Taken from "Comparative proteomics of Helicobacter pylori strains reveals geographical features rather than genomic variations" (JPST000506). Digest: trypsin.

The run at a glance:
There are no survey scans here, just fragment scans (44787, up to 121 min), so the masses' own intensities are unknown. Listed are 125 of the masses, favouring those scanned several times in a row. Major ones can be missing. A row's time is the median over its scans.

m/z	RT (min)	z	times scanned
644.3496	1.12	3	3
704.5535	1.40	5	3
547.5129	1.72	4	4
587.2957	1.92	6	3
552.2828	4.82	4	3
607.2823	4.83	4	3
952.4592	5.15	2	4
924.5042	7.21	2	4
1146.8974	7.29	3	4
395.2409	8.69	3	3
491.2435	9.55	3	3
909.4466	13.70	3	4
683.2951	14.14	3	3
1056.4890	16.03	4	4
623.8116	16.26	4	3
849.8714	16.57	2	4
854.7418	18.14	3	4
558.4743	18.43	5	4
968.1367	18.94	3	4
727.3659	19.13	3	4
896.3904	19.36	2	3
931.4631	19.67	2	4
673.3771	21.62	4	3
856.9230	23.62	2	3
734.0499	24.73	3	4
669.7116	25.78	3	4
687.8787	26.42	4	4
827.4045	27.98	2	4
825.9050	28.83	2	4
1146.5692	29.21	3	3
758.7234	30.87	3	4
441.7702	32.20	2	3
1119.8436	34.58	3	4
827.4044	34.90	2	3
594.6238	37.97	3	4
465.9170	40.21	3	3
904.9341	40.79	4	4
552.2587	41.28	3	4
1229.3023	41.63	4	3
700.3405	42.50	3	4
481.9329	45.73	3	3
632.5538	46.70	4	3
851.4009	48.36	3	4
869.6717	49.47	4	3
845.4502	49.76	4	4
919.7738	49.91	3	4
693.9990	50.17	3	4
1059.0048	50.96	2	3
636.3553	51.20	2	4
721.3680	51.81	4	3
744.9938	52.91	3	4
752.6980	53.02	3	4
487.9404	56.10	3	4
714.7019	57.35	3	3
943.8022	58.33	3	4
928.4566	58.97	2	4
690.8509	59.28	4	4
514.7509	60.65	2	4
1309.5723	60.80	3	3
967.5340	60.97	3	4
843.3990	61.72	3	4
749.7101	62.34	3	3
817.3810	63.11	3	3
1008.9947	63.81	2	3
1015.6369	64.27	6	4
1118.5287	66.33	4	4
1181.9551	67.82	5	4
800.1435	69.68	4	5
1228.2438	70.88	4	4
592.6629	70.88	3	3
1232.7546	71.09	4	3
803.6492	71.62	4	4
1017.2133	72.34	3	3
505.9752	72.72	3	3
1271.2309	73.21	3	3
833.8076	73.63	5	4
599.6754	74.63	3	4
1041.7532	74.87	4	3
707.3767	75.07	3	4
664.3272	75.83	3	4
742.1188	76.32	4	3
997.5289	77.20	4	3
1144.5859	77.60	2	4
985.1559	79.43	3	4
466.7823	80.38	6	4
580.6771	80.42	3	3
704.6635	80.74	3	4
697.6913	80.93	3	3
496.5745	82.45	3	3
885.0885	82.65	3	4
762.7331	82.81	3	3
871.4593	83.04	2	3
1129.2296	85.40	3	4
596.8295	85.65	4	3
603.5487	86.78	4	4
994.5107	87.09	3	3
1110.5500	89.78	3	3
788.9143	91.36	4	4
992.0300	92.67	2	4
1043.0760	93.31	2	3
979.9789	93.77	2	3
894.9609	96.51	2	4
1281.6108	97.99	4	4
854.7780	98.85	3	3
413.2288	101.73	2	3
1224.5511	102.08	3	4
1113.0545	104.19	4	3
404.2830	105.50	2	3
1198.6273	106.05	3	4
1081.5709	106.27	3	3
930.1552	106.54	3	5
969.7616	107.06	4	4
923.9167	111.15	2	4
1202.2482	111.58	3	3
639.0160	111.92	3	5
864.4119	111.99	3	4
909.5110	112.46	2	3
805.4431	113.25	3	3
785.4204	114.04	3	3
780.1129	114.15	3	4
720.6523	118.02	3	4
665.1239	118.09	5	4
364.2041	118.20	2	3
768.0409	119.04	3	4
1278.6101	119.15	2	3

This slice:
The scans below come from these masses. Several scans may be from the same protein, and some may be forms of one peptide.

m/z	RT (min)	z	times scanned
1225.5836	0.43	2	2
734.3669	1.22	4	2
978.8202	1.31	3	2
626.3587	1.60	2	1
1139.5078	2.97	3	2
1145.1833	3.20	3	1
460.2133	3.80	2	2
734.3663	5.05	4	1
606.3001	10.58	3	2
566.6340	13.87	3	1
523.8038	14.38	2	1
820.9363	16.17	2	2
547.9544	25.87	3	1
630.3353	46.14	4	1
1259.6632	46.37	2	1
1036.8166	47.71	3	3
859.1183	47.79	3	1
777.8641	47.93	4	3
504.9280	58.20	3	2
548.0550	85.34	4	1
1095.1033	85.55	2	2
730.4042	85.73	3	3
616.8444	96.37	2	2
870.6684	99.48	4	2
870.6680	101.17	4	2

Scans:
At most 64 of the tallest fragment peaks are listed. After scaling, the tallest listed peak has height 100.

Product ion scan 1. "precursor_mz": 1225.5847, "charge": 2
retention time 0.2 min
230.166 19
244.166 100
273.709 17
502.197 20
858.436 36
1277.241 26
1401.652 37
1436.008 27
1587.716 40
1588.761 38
Candidate peptides:
* QYVSQASVWQASADAPASDMIPK (possible, 60%)
Fragment ions: y2 = 244.17, PASDM internal = 502.20, y8 = 858.44, y14 = 1401.65, y15 = 1587.72

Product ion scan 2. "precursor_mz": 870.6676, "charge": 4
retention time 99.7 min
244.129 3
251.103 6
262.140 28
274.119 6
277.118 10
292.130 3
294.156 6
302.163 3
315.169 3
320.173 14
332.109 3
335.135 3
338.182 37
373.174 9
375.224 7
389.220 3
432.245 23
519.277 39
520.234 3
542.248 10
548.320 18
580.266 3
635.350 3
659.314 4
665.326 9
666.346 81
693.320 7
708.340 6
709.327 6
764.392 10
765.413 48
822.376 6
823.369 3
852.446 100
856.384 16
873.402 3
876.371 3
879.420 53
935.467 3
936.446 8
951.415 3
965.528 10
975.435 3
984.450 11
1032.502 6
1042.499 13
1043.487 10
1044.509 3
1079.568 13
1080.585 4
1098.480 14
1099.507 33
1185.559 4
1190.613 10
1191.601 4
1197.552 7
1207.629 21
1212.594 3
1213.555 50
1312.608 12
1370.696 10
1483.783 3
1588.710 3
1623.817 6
Candidate peptides: unknown

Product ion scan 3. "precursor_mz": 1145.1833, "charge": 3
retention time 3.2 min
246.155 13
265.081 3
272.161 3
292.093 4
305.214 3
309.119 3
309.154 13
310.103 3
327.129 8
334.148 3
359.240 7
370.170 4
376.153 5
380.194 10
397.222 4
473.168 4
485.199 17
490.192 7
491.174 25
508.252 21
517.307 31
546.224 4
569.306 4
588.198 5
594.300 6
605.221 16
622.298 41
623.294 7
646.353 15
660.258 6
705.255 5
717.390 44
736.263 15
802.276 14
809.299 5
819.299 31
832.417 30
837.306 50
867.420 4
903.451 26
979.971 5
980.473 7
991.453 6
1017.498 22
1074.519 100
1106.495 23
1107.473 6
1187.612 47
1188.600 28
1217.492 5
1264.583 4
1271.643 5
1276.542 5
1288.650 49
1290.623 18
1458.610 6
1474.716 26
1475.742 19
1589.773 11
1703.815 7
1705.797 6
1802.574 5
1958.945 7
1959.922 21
Candidate peptides:
* NPDYDMTP[+15.9949]PNAQNPSANDWTLGNADAEGTLAR at M+1 (possible, 40%)
* NPDYDMTPP[+15.9949]NAQNPSANDWTLGNADAEGTLAR at M+1 (possible, 40%)
* NPDYDMTPPNAQNP[+15.9949]SANDWTLGNADAEGTLAR at M+1 (unlikely, 5%)
Fragment ions, assuming the first: y2 = 246.16, TLG internal = 272.16, b3-H2O = 309.12, b3-NH3 = 310.10, b3 = 327.13, y3 = 359.24, NPSA internal = 370.17, PDY internal = 376.15, b4-NH3 = 473.17, PSAND internal = 485.20, b4 = 490.19, y5 = 517.31, b5-NH3 = 588.20, y12²⁺ = 594.30, b5 = 605.22, PNAQNP internal = 622.30, y6 = 646.35, y7 = 717.39, b6 = 736.26, b7-H2O = 819.30, y8 = 832.42, b7 = 837.31, y9 = 903.45, y19²⁺ = 979.97, y19²⁺+i = 980.47, y10 = 1017.50, y11 = 1074.52, y12 = 1187.61, y13-NH3 = 1271.64, y13 = 1288.65, y14 = 1474.72, y15 = 1589.77, y16 = 1703.82, y19 = 1958.95

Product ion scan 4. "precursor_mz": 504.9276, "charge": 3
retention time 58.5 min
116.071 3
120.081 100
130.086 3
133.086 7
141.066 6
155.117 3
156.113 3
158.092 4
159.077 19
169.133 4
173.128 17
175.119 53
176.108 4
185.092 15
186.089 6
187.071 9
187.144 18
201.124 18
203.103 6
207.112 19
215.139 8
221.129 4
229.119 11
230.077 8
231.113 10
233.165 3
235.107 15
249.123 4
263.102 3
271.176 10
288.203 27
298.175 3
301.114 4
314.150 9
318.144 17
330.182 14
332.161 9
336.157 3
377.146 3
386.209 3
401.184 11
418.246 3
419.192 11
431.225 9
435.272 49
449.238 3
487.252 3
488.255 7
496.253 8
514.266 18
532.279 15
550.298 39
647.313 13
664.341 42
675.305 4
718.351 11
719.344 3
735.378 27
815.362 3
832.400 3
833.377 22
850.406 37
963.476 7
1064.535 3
Candidate peptides:
* LSFTTIDANDFLR (confident, 99%)
Fragment ions: imm. F = 120.08, y1-NH3 = 158.09, DA-CO internal = 159.08, a2 = 173.13, y1 = 175.12, TT-H2O internal = 185.09, AN internal = 186.09, DA internal = 187.07, TI-CO internal = 187.14, b2 = 201.12, TT internal = 203.10, SF-CO internal = 207.11, TI internal = 215.14, FT-CO internal = 221.13, ID internal = 229.12, ND internal = 230.08, FT-H2O internal = 231.11, SF internal = 235.11, FT internal = 249.12, DF internal = 263.10, y2-NH3 = 271.18, y2 = 288.20, DAN internal = 301.11, SFT-H2O internal = 318.14, b3-H2O = 330.18, SFT internal = 336.16, NDF internal = 377.15, y3-NH3 = 418.25, b4-H2O = 431.23, y3 = 435.27, b4 = 449.24, b5-H2O = 532.28, y5-NH3 = 647.31, y5 = 664.34, y6-NH3 = 718.35, y6 = 735.38, y7-H2O = 832.40, y7-NH3 = 833.38, y7 = 850.41, b9 = 963.48, y9 = 1064.54

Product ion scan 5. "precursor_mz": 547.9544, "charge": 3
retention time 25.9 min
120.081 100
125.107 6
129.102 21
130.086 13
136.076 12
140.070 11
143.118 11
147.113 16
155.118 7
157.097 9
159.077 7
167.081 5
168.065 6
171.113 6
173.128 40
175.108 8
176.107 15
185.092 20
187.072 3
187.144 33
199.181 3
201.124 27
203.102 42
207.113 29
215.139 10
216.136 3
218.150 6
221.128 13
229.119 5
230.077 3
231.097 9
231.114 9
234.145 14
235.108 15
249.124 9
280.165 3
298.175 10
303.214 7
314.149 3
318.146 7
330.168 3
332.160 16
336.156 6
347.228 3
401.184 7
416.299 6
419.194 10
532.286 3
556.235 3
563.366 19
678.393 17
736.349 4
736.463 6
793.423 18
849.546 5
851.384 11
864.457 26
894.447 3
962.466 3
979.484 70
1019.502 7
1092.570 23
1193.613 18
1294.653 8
Against scan 4, this peptide measures about 129.08 Da heavier. The peaks in common include scan 4's b2. Moved by the same mass: scan 4's y5 to 793.42 (y6 here), y6 to 864.46 (y7 here), y7 to 979.48 (y8 here), y9 to 1193.61 (y10 here).
Candidate peptides:
* LSFTTIDAN[+0.9840]DFLRK (confident, 99%)
Fragment ions: imm. F = 120.08, y1-H2O = 129.10, y1-NH3 = 130.09, y1 = 147.11, DA-CO internal = 159.08, a2 = 173.13, TT-CO internal = 175.11, TT-H2O internal = 185.09, DA internal = 187.07, TI-CO internal = 187.14, b2 = 201.12, TT internal = 203.10, SF-CO internal = 207.11, TI internal = 215.14, FT-CO internal = 221.13, ID internal = 229.12, FT-H2O internal = 231.11, SF internal = 235.11, FT internal = 249.12, y2 = 303.21, SFT-H2O internal = 318.15, TID internal = 330.17, SFT internal = 336.16, y3 = 416.30, DFLR internal = 532.29, y4 = 563.37, y5 = 678.39, y6 = 793.42, y7 = 864.46, y8-NH3 = 962.47, y8 = 979.48, y9 = 1092.57, y10 = 1193.61

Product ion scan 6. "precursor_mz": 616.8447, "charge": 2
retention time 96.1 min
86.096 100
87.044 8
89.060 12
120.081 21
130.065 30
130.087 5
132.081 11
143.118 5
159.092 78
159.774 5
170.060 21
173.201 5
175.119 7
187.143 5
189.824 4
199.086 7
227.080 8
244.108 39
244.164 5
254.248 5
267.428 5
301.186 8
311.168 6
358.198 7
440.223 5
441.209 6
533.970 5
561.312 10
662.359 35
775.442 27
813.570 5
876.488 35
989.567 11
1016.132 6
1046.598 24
Candidate peptides:
* WGLTLTWLSR (confident, 99%)
Fragment ions: imm. L/I = 86.10, imm. W = 159.09, y1 = 175.12, b2 = 244.11, b4-H2O = 440.22, y4 = 561.31, y5 = 662.36, y6 = 775.44, y7 = 876.49, y8 = 989.57, y9 = 1046.60

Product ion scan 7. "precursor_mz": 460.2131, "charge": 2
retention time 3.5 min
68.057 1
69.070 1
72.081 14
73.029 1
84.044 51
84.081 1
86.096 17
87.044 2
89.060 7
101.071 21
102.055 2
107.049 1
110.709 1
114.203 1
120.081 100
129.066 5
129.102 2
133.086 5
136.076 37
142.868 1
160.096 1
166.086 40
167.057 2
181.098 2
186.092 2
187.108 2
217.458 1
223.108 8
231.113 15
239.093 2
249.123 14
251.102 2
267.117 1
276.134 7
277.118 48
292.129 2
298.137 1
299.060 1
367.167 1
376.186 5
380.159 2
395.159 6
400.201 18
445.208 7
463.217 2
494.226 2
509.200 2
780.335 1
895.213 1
Candidate peptides:
* FEVSYQF (probable, 90%)
Fragment ions: imm. V = 72.08, imm. E-H2O = 84.04, imm. Q = 101.07, imm. E = 102.06, imm. F = 120.08, imm. Y = 136.08, y1 = 166.09, VS internal = 187.11, SY-CO internal = 223.11, a2 = 249.12, SY internal = 251.10, y2-H2O = 276.13, b2 = 277.12, YQ internal = 292.13, b3 = 376.19, b4-H2O = 445.21, b4 = 463.22

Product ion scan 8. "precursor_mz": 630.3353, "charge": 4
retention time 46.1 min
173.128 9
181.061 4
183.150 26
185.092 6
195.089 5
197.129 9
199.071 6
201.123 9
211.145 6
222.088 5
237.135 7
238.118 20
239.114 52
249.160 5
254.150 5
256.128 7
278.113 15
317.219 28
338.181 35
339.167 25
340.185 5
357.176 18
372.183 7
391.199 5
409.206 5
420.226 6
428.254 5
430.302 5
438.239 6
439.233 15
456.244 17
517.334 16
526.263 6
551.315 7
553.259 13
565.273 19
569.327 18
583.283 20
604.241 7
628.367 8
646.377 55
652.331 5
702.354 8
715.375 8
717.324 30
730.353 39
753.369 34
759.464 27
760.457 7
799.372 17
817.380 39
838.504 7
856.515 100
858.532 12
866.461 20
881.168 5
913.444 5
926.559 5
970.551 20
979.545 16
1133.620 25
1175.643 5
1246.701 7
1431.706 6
Candidate peptides:
* THVTSGFSPSATVLYNPIESIGLK (confident, 99%)
Fragment ions: VT-CO internal = 173.13, PI-CO internal = 183.15, SP internal = 185.09, VT internal = 201.12, PI internal = 211.15, HV internal = 237.14, PSA-H2O internal = 238.12, b2 = 239.11, PSA internal = 256.13, YN internal = 278.11, y3 = 317.22, b3 = 338.18, PIE internal = 340.19, PSAT internal = 357.18, LYN internal = 391.20, y4 = 430.30, b4 = 439.23, PSATV internal = 456.24, y5 = 517.33, b5 = 526.26, b6-H2O = 565.27, PSATVL internal = 569.33, b6 = 583.28, y6-H2O = 628.37, y6 = 646.38, a7 = 702.35, b7 = 730.35, y7 = 759.46, b8-H2O = 799.37, b8 = 817.38, y8-H2O = 838.50, y8 = 856.52, y9 = 970.55, y10 = 1133.62, y11 = 1246.70

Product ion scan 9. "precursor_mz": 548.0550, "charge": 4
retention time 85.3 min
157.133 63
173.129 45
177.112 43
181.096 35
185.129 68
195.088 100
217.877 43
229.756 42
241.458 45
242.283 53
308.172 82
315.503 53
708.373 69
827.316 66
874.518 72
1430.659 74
Candidate peptides:
* GHLLADTYALAATTGNVFILK (possible, 60%)
Fragment ions: b2 = 195.09, b3 = 308.17, b7 = 708.37, y8-NH3 = 874.52

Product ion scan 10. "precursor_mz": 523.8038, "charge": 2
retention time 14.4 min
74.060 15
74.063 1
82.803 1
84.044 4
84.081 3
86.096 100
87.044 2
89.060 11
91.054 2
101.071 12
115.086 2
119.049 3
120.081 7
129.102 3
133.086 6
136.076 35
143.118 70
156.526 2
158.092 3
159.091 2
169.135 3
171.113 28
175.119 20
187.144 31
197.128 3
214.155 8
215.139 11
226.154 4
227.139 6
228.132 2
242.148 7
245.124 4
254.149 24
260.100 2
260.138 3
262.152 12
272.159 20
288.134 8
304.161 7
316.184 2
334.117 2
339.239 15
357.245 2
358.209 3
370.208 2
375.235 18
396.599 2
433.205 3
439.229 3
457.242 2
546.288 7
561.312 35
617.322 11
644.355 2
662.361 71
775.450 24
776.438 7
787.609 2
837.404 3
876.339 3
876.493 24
Against scan 6, this peptide measures about 186.08 Da lighter. The peaks in common include scan 6's y1, y4, y5, y6 and y7.
Candidate peptides:
* GLTLTWLSR (confident, 99%)
Fragment ions: imm. T = 74.06, imm. L/I = 86.10, a2 = 143.12, y1-NH3 = 158.09, imm. W = 159.09, b2 = 171.11, y1 = 175.12, LT-CO internal = 187.14, LT-H2O internal = 197.13, LT internal = 215.14, y2-NH3 = 245.12, b3-H2O = 254.15, TW-CO internal = 260.14, y2 = 262.15, b3 = 272.16, TW internal = 288.13, TLT internal = 316.18, y3-NH3 = 358.21, y3 = 375.24, y4 = 561.31, y5-H2O = 644.36, y5 = 662.36, y6 = 775.45, y7 = 876.49

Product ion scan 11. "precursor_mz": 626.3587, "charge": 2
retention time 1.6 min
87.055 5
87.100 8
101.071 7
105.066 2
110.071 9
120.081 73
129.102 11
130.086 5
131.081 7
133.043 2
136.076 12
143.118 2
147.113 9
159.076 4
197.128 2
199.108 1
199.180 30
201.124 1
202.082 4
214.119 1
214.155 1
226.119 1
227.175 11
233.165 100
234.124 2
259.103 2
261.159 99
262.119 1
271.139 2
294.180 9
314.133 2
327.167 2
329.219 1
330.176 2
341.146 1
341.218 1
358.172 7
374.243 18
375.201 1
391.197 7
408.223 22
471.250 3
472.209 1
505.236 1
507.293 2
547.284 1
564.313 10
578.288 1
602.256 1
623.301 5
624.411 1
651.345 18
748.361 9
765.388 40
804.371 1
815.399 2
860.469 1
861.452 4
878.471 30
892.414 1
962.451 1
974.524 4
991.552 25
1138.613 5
Candidate peptides:
* IFLINSGVNFK (confident, 99%)
Fragment ions: imm. N = 87.06, imm. F = 120.08, y1-H2O = 129.10, y1-NH3 = 130.09, y1 = 147.11, LI-CO internal = 199.18, NS internal = 202.08, VN internal = 214.12, LI internal = 227.18, a2 = 233.17, NF-CO internal = 234.12, NSG internal = 259.10, b2 = 261.16, NF internal = 262.12, GVN internal = 271.14, y2 = 294.18, LIN internal = 341.22, NSGV internal = 358.17, b3 = 374.24, y3-NH3 = 391.20, y3 = 408.22, y4 = 507.29, y5-NH3 = 547.28, y5 = 564.31, y6 = 651.35, y7-NH3 = 748.36, y7 = 765.39, y8-H2O = 860.47, y8-NH3 = 861.45, y8 = 878.47, y9-NH3 = 974.52, y9 = 991.55

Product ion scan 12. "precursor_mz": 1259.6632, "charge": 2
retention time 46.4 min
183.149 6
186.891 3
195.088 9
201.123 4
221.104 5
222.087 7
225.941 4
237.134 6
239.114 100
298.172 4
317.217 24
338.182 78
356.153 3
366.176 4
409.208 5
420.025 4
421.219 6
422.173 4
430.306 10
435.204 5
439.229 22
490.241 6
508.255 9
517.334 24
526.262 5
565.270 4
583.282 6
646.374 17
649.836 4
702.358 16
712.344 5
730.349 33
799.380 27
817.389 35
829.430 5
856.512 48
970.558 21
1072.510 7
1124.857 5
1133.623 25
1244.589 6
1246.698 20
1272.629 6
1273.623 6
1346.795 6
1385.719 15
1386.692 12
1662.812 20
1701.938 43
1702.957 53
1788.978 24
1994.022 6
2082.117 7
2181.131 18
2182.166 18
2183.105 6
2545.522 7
Same neutral mass as scan 8, in a different charge state and at about the same time. Shared peaks include that scan's y3, y4, y5, y6, y8, y9, y10 and y11.
Candidate peptides:
* THVTSGFSPSATVLYNPIESIGLK (confident, 99%)
Fragment ions: VT internal = 201.12, b2-H2O = 221.10, HV internal = 237.13, b2 = 239.11, y3 = 317.22, b3 = 338.18, b4-H2O = 421.22, y4 = 430.31, b4 = 439.23, b5-H2O = 508.26, y5 = 517.33, b5 = 526.26, b6-H2O = 565.27, b6 = 583.28, y6 = 646.37, a7 = 702.36, b7-H2O = 712.34, b7 = 730.35, b8-H2O = 799.38, b8 = 817.39, y8 = 856.51, y9 = 970.56, b11 = 1072.51, y10 = 1133.62, y11 = 1246.70, b13 = 1272.63, b13+i = 1273.62, b14 = 1385.72, b16 = 1662.81, y16 = 1701.94, y17 = 1788.98, y21 = 2181.13

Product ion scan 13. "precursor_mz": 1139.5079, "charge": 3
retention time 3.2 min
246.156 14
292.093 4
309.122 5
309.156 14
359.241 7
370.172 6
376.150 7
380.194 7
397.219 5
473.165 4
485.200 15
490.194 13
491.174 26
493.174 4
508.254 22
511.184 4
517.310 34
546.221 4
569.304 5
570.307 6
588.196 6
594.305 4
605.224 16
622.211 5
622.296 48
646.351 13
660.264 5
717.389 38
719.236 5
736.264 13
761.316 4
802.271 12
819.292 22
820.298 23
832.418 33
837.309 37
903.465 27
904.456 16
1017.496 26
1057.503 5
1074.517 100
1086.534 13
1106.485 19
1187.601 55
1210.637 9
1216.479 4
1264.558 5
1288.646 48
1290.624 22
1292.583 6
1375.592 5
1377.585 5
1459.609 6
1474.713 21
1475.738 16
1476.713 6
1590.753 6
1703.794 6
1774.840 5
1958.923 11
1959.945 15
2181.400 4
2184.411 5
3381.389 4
Candidate peptides:
* NPDYDMTPPNAQNPSANDWTLGNADAEGTLAR (confident, 99%)
Fragment ions: y2 = 246.16, b3-H2O = 309.12, PPN internal = 309.16, y3 = 359.24, NPSA internal = 370.17, PDY internal = 376.15, PPNA internal = 380.19, b4-NH3 = 473.17, PSAND internal = 485.20, b4 = 490.19, PDYD internal = 491.17, PPNAQ internal = 508.25, YDMT internal = 511.18, y5 = 517.31, b5-NH3 = 588.20, y12²⁺ = 594.31, b5 = 605.22, PPNAQN internal = 622.30, y6 = 646.35, y7 = 717.39, b6-NH3 = 719.24, b6 = 736.26, b7-H2O = 819.29, b7-H2O+i = 820.30, y8 = 832.42, b7 = 837.31, y10 = 1017.50, y11 = 1074.52, y12 = 1187.60, y13 = 1288.65, y16 = 1703.79, y17 = 1774.84, y19 = 1958.92

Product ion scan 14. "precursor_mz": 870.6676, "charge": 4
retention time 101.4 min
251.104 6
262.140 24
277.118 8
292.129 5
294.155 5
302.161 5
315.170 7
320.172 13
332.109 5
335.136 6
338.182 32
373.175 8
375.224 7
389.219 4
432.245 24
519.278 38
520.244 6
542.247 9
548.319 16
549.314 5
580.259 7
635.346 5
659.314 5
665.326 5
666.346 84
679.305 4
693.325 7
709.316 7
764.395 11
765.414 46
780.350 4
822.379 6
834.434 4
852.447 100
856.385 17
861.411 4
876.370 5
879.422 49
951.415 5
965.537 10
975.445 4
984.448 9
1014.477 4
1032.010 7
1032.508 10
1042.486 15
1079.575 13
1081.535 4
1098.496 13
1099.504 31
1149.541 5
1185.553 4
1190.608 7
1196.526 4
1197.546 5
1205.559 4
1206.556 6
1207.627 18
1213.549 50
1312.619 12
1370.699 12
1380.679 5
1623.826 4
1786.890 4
Candidate peptides: no confident match

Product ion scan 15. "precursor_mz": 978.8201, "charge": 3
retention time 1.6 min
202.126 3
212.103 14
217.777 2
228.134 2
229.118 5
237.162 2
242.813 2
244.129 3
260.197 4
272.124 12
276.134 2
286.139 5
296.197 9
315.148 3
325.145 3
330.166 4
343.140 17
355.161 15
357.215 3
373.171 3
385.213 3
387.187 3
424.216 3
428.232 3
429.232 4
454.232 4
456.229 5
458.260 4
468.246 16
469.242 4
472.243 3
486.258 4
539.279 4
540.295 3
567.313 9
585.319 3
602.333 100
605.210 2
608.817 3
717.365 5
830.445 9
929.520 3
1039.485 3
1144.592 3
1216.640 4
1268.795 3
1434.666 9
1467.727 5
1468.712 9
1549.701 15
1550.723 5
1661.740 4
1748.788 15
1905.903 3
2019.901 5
Candidate peptides:
* VTIDGVAQN[+0.9840]GNIFHHDANTVIDPNMIK (possible, 55%)
* VTIDGVAQNGNIFHHDAN[+0.9840]TVIDPNMIK (unlikely, 20%)
* VTIDGVAQNGN[+0.9840]IFHHDANTVIDPNMIK (unlikely, 10%)
Fragment ions, assuming the first: PN internal = 212.10, NI internal = 228.13, ID internal = 229.12, y2 = 260.20, DGV internal = 272.12, IDG internal = 286.14, b3-H2O = 296.20, TID internal = 330.17, TIDG internal = 387.19, b4 = 429.23, PNMI internal = 456.23, a5 = 458.26, b5-H2O = 468.25, b5 = 486.26, b6-H2O = 567.31, b6 = 585.32, y5 = 602.33, y6 = 717.37, y7 = 830.45, y8 = 929.52, y10 = 1144.59, b14 = 1467.73

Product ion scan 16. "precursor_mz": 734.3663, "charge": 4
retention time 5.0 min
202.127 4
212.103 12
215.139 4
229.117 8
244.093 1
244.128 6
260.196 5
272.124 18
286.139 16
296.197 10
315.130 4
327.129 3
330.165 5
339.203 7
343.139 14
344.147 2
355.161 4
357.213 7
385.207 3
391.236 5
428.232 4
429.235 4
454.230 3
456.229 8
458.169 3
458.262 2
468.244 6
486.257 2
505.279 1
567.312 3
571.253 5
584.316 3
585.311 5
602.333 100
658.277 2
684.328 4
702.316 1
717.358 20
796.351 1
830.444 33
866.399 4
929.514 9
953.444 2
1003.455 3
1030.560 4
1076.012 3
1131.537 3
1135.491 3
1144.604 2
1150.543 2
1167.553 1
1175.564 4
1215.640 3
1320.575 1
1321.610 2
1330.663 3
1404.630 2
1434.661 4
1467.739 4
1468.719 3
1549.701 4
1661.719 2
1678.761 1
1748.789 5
Candidate peptides:
* VTIDGVAQN[+0.9840]GNIFHHDANTVIDPNMIK (likely, 80%)
* VTIDGVAQNGN[+0.9840]IFHHDANTVIDPNMIK (unlikely, 10%)
Fragment ions, assuming the first: PN internal = 212.10, TI internal = 215.14, ID internal = 229.12, QN[+0.9840] internal = 244.09, y2 = 260.20, DGV internal = 272.12, IDG internal = 286.14, b3-H2O = 296.20, AQN[+0.9840] internal = 315.13, DPN internal = 327.13, TID internal = 330.17, IDGV internal = 385.21, y3 = 391.24, b4 = 429.24, PNMI internal = 456.23, DPNM internal = 458.17, a5 = 458.26, b5-H2O = 468.24, b5 = 486.26, y4 = 505.28, b6-H2O = 567.31, y5-NH3 = 585.31, y5 = 602.33, y6 = 717.36, y7 = 830.44, y8 = 929.51, y9 = 1030.56, y19²⁺ = 1076.01, y20-NH3²⁺ = 1131.54, y10 = 1144.60, y21²⁺ = 1175.56, y11 = 1215.64, b13 = 1330.66, b14 = 1467.74

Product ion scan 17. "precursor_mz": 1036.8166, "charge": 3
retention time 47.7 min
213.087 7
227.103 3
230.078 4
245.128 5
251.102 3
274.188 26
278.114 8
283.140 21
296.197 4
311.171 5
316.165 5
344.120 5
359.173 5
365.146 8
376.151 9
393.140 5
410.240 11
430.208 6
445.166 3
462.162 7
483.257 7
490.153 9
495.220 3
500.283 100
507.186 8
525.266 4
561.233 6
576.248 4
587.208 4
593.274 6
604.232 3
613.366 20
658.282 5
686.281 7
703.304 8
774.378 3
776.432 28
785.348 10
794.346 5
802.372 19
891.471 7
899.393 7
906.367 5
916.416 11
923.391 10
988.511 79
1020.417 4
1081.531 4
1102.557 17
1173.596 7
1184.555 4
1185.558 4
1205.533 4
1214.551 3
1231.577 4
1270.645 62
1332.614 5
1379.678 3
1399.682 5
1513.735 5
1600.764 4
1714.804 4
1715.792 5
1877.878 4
Candidate peptides:
* GGDYNPVVNPFAYNSNEPANPDYIPEVR (confident, 99%)
Fragment ions: PD internal = 213.09, EP internal = 227.10, b3 = 230.08, PF internal = 245.13, y2 = 274.19, YN internal = 278.11, PAN internal = 283.14, PVV internal = 296.20, NPV internal = 311.17, PFA internal = 316.17, NPF internal = 359.17, a4 = 365.15, PDY internal = 376.15, b4 = 393.14, NPVV internal = 410.24, NPFA internal = 430.21, NSNE internal = 445.17, y4-NH3 = 483.26, b5-NH3 = 490.15, PANPD internal = 495.22, y4 = 500.28, b5 = 507.19, b6-NH3 = 587.21, PFAYN internal = 593.27, b6 = 604.23, y5 = 613.37, PANPDY internal = 658.28, b7-NH3 = 686.28, b7 = 703.30, a8 = 774.38, y6 = 776.43, b8-NH3 = 785.35, b8 = 802.37, y7 = 891.47, b9-NH3 = 899.39, b9 = 916.42, y8 = 988.51, y9 = 1102.56, y10 = 1173.60, b12-NH3 = 1214.55, b12 = 1231.58, y11 = 1270.65, y12 = 1399.68, y13 = 1513.74, y14 = 1600.76, y15 = 1714.80, y16 = 1877.88

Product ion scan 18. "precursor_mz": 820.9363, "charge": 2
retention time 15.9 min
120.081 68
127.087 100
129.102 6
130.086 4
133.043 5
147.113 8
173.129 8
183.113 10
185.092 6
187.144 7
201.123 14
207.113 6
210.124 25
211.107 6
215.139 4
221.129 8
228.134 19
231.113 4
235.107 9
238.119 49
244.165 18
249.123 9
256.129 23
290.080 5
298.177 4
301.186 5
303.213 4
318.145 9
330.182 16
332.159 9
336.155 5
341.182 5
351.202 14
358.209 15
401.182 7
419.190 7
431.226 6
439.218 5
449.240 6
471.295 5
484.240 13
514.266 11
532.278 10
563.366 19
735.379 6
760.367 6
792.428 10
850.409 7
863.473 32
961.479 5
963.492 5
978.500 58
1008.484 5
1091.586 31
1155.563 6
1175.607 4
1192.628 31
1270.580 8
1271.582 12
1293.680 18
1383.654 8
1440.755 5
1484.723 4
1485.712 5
Compared with scan 5, this peptide measures about 0.98 Da lighter. Shared peaks include that scan's b2, y1, y2 and y4. Shifted by that mass: scan 5's y6 to 792.43, y7 to 863.47, y8 to 978.50, y9 to 1091.59, y10 to 1192.63.
Candidate peptides:
* LSFTTIDANDFLRK (confident, 99%)
Fragment ions: imm. F = 120.08, y1-H2O = 129.10, y1-NH3 = 130.09, y1 = 147.11, a2 = 173.13, b2-H2O = 183.11, TI-CO internal = 187.14, b2 = 201.12, SF-CO internal = 207.11, TI internal = 215.14, FT-CO internal = 221.13, FT-H2O internal = 231.11, SF internal = 235.11, FT internal = 249.12, y2 = 303.21, SFT-H2O internal = 318.15, b3-H2O = 330.18, SFT internal = 336.16, b4-H2O = 431.23, b4 = 449.24, b5-H2O = 532.28, y4 = 563.37, y6 = 792.43, y7 = 863.47, y8-NH3 = 961.48, y8 = 978.50, y9 = 1091.59, y10-NH3 = 1175.61, y10 = 1192.63, y11 = 1293.68, y12 = 1440.76

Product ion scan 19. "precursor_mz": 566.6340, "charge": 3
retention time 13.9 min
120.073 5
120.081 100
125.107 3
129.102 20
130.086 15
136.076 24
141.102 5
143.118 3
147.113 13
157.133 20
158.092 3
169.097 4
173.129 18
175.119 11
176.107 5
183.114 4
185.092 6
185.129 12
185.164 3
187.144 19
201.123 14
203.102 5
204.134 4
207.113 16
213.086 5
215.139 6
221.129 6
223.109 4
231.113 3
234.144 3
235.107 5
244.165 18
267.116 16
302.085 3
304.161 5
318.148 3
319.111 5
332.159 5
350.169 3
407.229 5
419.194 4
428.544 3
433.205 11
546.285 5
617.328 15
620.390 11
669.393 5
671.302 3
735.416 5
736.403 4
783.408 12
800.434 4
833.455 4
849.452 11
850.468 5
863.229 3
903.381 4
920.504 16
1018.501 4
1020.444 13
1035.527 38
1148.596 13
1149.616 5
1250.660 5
Candidate peptides: unassigned

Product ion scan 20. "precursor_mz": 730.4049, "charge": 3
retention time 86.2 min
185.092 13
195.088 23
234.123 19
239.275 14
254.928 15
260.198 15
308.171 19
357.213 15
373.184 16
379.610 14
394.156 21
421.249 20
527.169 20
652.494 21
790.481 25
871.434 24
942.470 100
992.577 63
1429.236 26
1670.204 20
Candidate peptides:
* GHLLADTYALAATTGNVFILK (probable, 90%)
Fragment ions: b2 = 195.09, y2 = 260.20, b3 = 308.17, LAAT internal = 357.21, y7 = 790.48, b8 = 871.43, b9 = 942.47, y9 = 992.58

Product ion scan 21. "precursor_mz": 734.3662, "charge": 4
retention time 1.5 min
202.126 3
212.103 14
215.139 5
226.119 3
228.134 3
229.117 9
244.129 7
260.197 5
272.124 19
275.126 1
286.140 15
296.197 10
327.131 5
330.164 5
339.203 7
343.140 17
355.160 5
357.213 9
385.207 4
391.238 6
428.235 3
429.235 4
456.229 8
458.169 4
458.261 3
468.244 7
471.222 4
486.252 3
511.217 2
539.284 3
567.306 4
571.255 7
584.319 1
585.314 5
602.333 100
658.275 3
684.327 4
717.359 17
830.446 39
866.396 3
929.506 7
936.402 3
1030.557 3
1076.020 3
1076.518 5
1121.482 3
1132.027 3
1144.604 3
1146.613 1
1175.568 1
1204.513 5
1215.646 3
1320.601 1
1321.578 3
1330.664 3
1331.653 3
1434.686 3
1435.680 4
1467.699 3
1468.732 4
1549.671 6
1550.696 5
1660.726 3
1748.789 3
Candidate peptides:
* VTIDGVAQN[+0.9840]GNIFHHDANTVIDPNMIK (likely, 75%)
* VTIDGVAQNGN[+0.9840]IFHHDANTVIDPNMIK (unlikely, 10%)
Fragment ions, assuming the first: PN internal = 212.10, TI internal = 215.14, NI internal = 228.13, ID internal = 229.12, y2 = 260.20, DGV internal = 272.12, HH internal = 275.13, IDG internal = 286.14, b3-H2O = 296.20, DPN internal = 327.13, TID internal = 330.16, IDGV internal = 385.21, y3 = 391.24, b4 = 429.24, PNMI internal = 456.23, DPNM internal = 458.17, a5 = 458.26, b5-H2O = 468.24, b5 = 486.25, b6-H2O = 567.31, y5 = 602.33, y6 = 717.36, y7 = 830.45, y8 = 929.51, y9 = 1030.56, y19²⁺ = 1076.02, y19²⁺+i = 1076.52, y10 = 1144.60, y21²⁺ = 1175.57, y11 = 1215.65, b13 = 1330.66

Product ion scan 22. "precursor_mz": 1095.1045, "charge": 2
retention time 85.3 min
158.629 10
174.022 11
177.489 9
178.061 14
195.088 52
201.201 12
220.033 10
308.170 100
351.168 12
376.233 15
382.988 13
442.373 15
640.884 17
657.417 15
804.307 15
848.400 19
Candidate peptides:
* GHLLADTYALAATTGNVFILK (possible, 60%)
Fragment ions: b2 = 195.09, b3 = 308.17

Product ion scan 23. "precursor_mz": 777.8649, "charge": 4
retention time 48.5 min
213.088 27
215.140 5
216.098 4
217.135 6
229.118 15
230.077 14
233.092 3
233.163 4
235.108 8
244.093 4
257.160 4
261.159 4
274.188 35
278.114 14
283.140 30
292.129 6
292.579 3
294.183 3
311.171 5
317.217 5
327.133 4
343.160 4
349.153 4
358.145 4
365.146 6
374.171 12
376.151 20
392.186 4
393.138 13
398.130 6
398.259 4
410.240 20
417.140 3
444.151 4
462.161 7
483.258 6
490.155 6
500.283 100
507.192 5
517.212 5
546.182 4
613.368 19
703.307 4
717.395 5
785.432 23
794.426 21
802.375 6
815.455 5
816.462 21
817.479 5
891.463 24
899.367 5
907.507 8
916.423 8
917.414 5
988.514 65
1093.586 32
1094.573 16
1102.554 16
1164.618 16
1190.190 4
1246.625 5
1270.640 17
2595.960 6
The same neutral mass as scan 17, at another charge. Recurring here: scan 17's b9, y2, y4, y5, y7, y8, y9 and y11.
Candidate peptides:
* GGDYNPVVNPFAYNSNEPANPDYIPEVR (probable, 90%)
Fragment ions: PD internal = 213.09, NE-CO internal = 216.10, EV internal = 229.12, b3 = 230.08, AY internal = 235.11, NE internal = 244.09, y2-NH3 = 257.16, y2 = 274.19, YN internal = 278.11, PAN internal = 283.14, NPV internal = 311.17, NPD internal = 327.13, AYN internal = 349.15, a4 = 365.15, PDY internal = 376.15, b4 = 393.14, NPVV internal = 410.24, y4-NH3 = 483.26, b5-NH3 = 490.16, y4 = 500.28, b5 = 507.19, y5 = 613.37, b7 = 703.31, b8 = 802.38, y7 = 891.46, b9 = 916.42, y8 = 988.51, y9 = 1102.55, y11 = 1270.64

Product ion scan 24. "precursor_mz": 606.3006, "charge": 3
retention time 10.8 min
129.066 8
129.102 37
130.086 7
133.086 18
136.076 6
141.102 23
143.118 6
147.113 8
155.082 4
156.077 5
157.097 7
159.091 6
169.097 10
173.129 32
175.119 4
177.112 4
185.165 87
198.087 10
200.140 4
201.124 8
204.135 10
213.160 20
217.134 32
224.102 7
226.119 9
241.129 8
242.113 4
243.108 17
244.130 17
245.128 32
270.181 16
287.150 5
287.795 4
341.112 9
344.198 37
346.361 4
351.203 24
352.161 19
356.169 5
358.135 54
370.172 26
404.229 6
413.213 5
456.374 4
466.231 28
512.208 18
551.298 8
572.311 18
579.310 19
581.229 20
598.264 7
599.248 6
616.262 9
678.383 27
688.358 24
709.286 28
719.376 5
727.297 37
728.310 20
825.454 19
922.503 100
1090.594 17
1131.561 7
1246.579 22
Candidate peptides:
* [+57.0215]-ANDPGSQPAPFVIDFGK (probable, 90%)
Fragment ions: b1 = 129.07, y1-H2O = 129.10, y1-NH3 = 130.09, PA-CO internal = 141.10, y1 = 147.11, PG internal = 155.08, PA internal = 169.10, VI-CO internal = 185.17, y2 = 204.14, VI internal = 213.16, PF-CO internal = 217.13, PGS-H2O internal = 224.10, QP internal = 226.12, PGS internal = 242.11, b2 = 243.11, PF internal = 245.13, b3-NH3 = 341.11, PFV internal = 344.20, y3 = 351.20, b3 = 358.14, PGSQ internal = 370.17, y4 = 466.23, b5 = 512.21, PFVID internal = 572.31, y5 = 579.31, b6-H2O = 581.23, b6 = 599.25, y6 = 678.38, b7-H2O = 709.29, PFVIDF internal = 719.38, b7 = 727.30, y7 = 825.45, y8 = 922.50, y10 = 1090.59

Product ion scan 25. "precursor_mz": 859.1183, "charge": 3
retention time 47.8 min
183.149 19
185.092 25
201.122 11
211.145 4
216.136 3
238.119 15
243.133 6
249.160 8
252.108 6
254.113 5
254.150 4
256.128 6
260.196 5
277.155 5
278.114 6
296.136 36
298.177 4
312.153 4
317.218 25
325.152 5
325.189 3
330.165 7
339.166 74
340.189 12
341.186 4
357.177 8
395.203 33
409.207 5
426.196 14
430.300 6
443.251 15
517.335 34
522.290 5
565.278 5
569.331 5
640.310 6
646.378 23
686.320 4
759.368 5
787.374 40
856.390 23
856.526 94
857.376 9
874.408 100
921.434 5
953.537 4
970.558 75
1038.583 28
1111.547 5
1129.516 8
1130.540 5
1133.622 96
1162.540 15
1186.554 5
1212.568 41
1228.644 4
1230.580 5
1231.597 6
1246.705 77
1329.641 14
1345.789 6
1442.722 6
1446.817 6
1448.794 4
Candidate peptides:
* TH[+57.0215]VTSGFSPSATVLYNPIESIGLK (possible, 45%)
* [+57.0215]-THVTSGFSPSATVLYNPIESIGLK (unlikely, 25%)
Fragment ions, assuming the first: PI-CO internal = 183.15, SP internal = 185.09, VT internal = 201.12, PI internal = 211.15, PSA-H2O internal = 238.12, IE internal = 243.13, LY-CO internal = 249.16, PSA internal = 256.13, y2 = 260.20, LY internal = 277.16, YN internal = 278.11, b2 = 296.14, y3 = 317.22, NPI internal = 325.19, IES internal = 330.17, PIE internal = 340.19, PSAT internal = 357.18, b3 = 395.20, y4 = 430.30, IESI internal = 443.25, y5 = 517.34, b11²⁺ = 565.28, PSATVL internal = 569.33, b6 = 640.31, y6 = 646.38, b7 = 787.37, b8-H2O = 856.39, y8 = 856.53, b8 = 874.41, y9-NH3 = 953.54, y9 = 970.56, b11 = 1129.52, y10 = 1133.62, b12-H2O = 1212.57, y23-H2O²⁺ = 1228.64, b12 = 1230.58, y11 = 1246.71, b13 = 1329.64, y12 = 1345.79, b14 = 1442.72, y13 = 1446.82

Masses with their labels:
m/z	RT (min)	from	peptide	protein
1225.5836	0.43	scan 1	QYVSQASVWQASADAPASDMIPK (uncertain)	Heme transporter BhuA (A0AAD1DAA1), if the peptide is right
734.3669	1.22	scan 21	VTIDGVAQN[+0.9840]GNIFHHDANTVIDPNMIK (site uncertain)	Heme transporter BhuA (A0AAD1DAA1)
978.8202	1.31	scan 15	VTIDGVAQN[+0.9840]GNIFHHDANTVIDPNMIK (uncertain)	Heme transporter BhuA (A0AAD1DAA1)
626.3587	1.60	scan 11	IFLINSGVNFK	Heme transporter BhuA (A0AAD1DAA1)
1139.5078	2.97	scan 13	NPDYDMTPPNAQNPSANDWTLGNADAEGTLAR	Heme transporter BhuA (A0AAD1DAA1)
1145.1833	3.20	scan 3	NPDYDMTP[+15.9949]PNAQNPSANDWTLGNADAEGTLAR at M+1 (site uncertain)	Heme transporter BhuA (A0AAD1DAA1)
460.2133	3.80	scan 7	FEVSYQF	Heme transporter BhuA (A0AAD1DAA1)
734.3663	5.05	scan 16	VTIDGVAQN[+0.9840]GNIFHHDANTVIDPNMIK (site uncertain)	Heme transporter BhuA (A0AAD1DAA1)
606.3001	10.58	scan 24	[+57.0215]-ANDPGSQPAPFVIDFGK	Heme transporter BhuA (A0AAD1DAA1)
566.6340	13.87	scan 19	not assigned	-
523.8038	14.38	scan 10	GLTLTWLSR	Heme transporter BhuA (A0AAD1DAA1)
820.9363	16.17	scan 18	LSFTTIDANDFLRK	Heme transporter BhuA (A0AAD1DAA1)
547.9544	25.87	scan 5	LSFTTIDAN[+0.9840]DFLRK	Heme transporter BhuA (A0AAD1DAA1)
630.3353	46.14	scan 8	THVTSGFSPSATVLYNPIESIGLK	Heme transporter BhuA (A0AAD1DAA1)
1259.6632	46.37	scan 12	THVTSGFSPSATVLYNPIESIGLK	Heme transporter BhuA (A0AAD1DAA1)
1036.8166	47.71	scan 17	GGDYNPVVNPFAYNSNEPANPDYIPEVR	a variant or close relative of Heme transporter BhuA (A0AAD1DAA1)
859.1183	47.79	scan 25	TH[+57.0215]VTSGFSPSATVLYNPIESIGLK (only a guess)	Heme transporter BhuA (A0AAD1DAA1), if the peptide is right
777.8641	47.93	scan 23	GGDYNPVVNPFAYNSNEPANPDYIPEVR	a variant or close relative of Heme transporter BhuA (A0AAD1DAA1)
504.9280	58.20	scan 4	LSFTTIDANDFLR	Heme transporter BhuA (A0AAD1DAA1)
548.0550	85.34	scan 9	GHLLADTYALAATTGNVFILK (uncertain)	Heme transporter BhuA (A0AAD1DAA1), if the peptide is right
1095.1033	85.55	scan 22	GHLLADTYALAATTGNVFILK (uncertain)	Heme transporter BhuA (A0AAD1DAA1), if the peptide is right
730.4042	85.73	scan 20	GHLLADTYALAATTGNVFILK	Heme transporter BhuA (A0AAD1DAA1)
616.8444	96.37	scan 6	WGLTLTWLSR	Heme transporter BhuA (A0AAD1DAA1)
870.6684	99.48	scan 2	not assigned	-
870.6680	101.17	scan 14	not assigned	-

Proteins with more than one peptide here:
- Scans 3, 4, 5, 6, 7, 8, 10, 11, 12, 13, 15, 16, 17, 18, 20, 21, 23 and 24: 12 peptides of Heme transporter BhuA (bhuA_1, A0AAD1DAA1) or of its close relatives. Scans 1, 9, 22 and 25 may belong here too.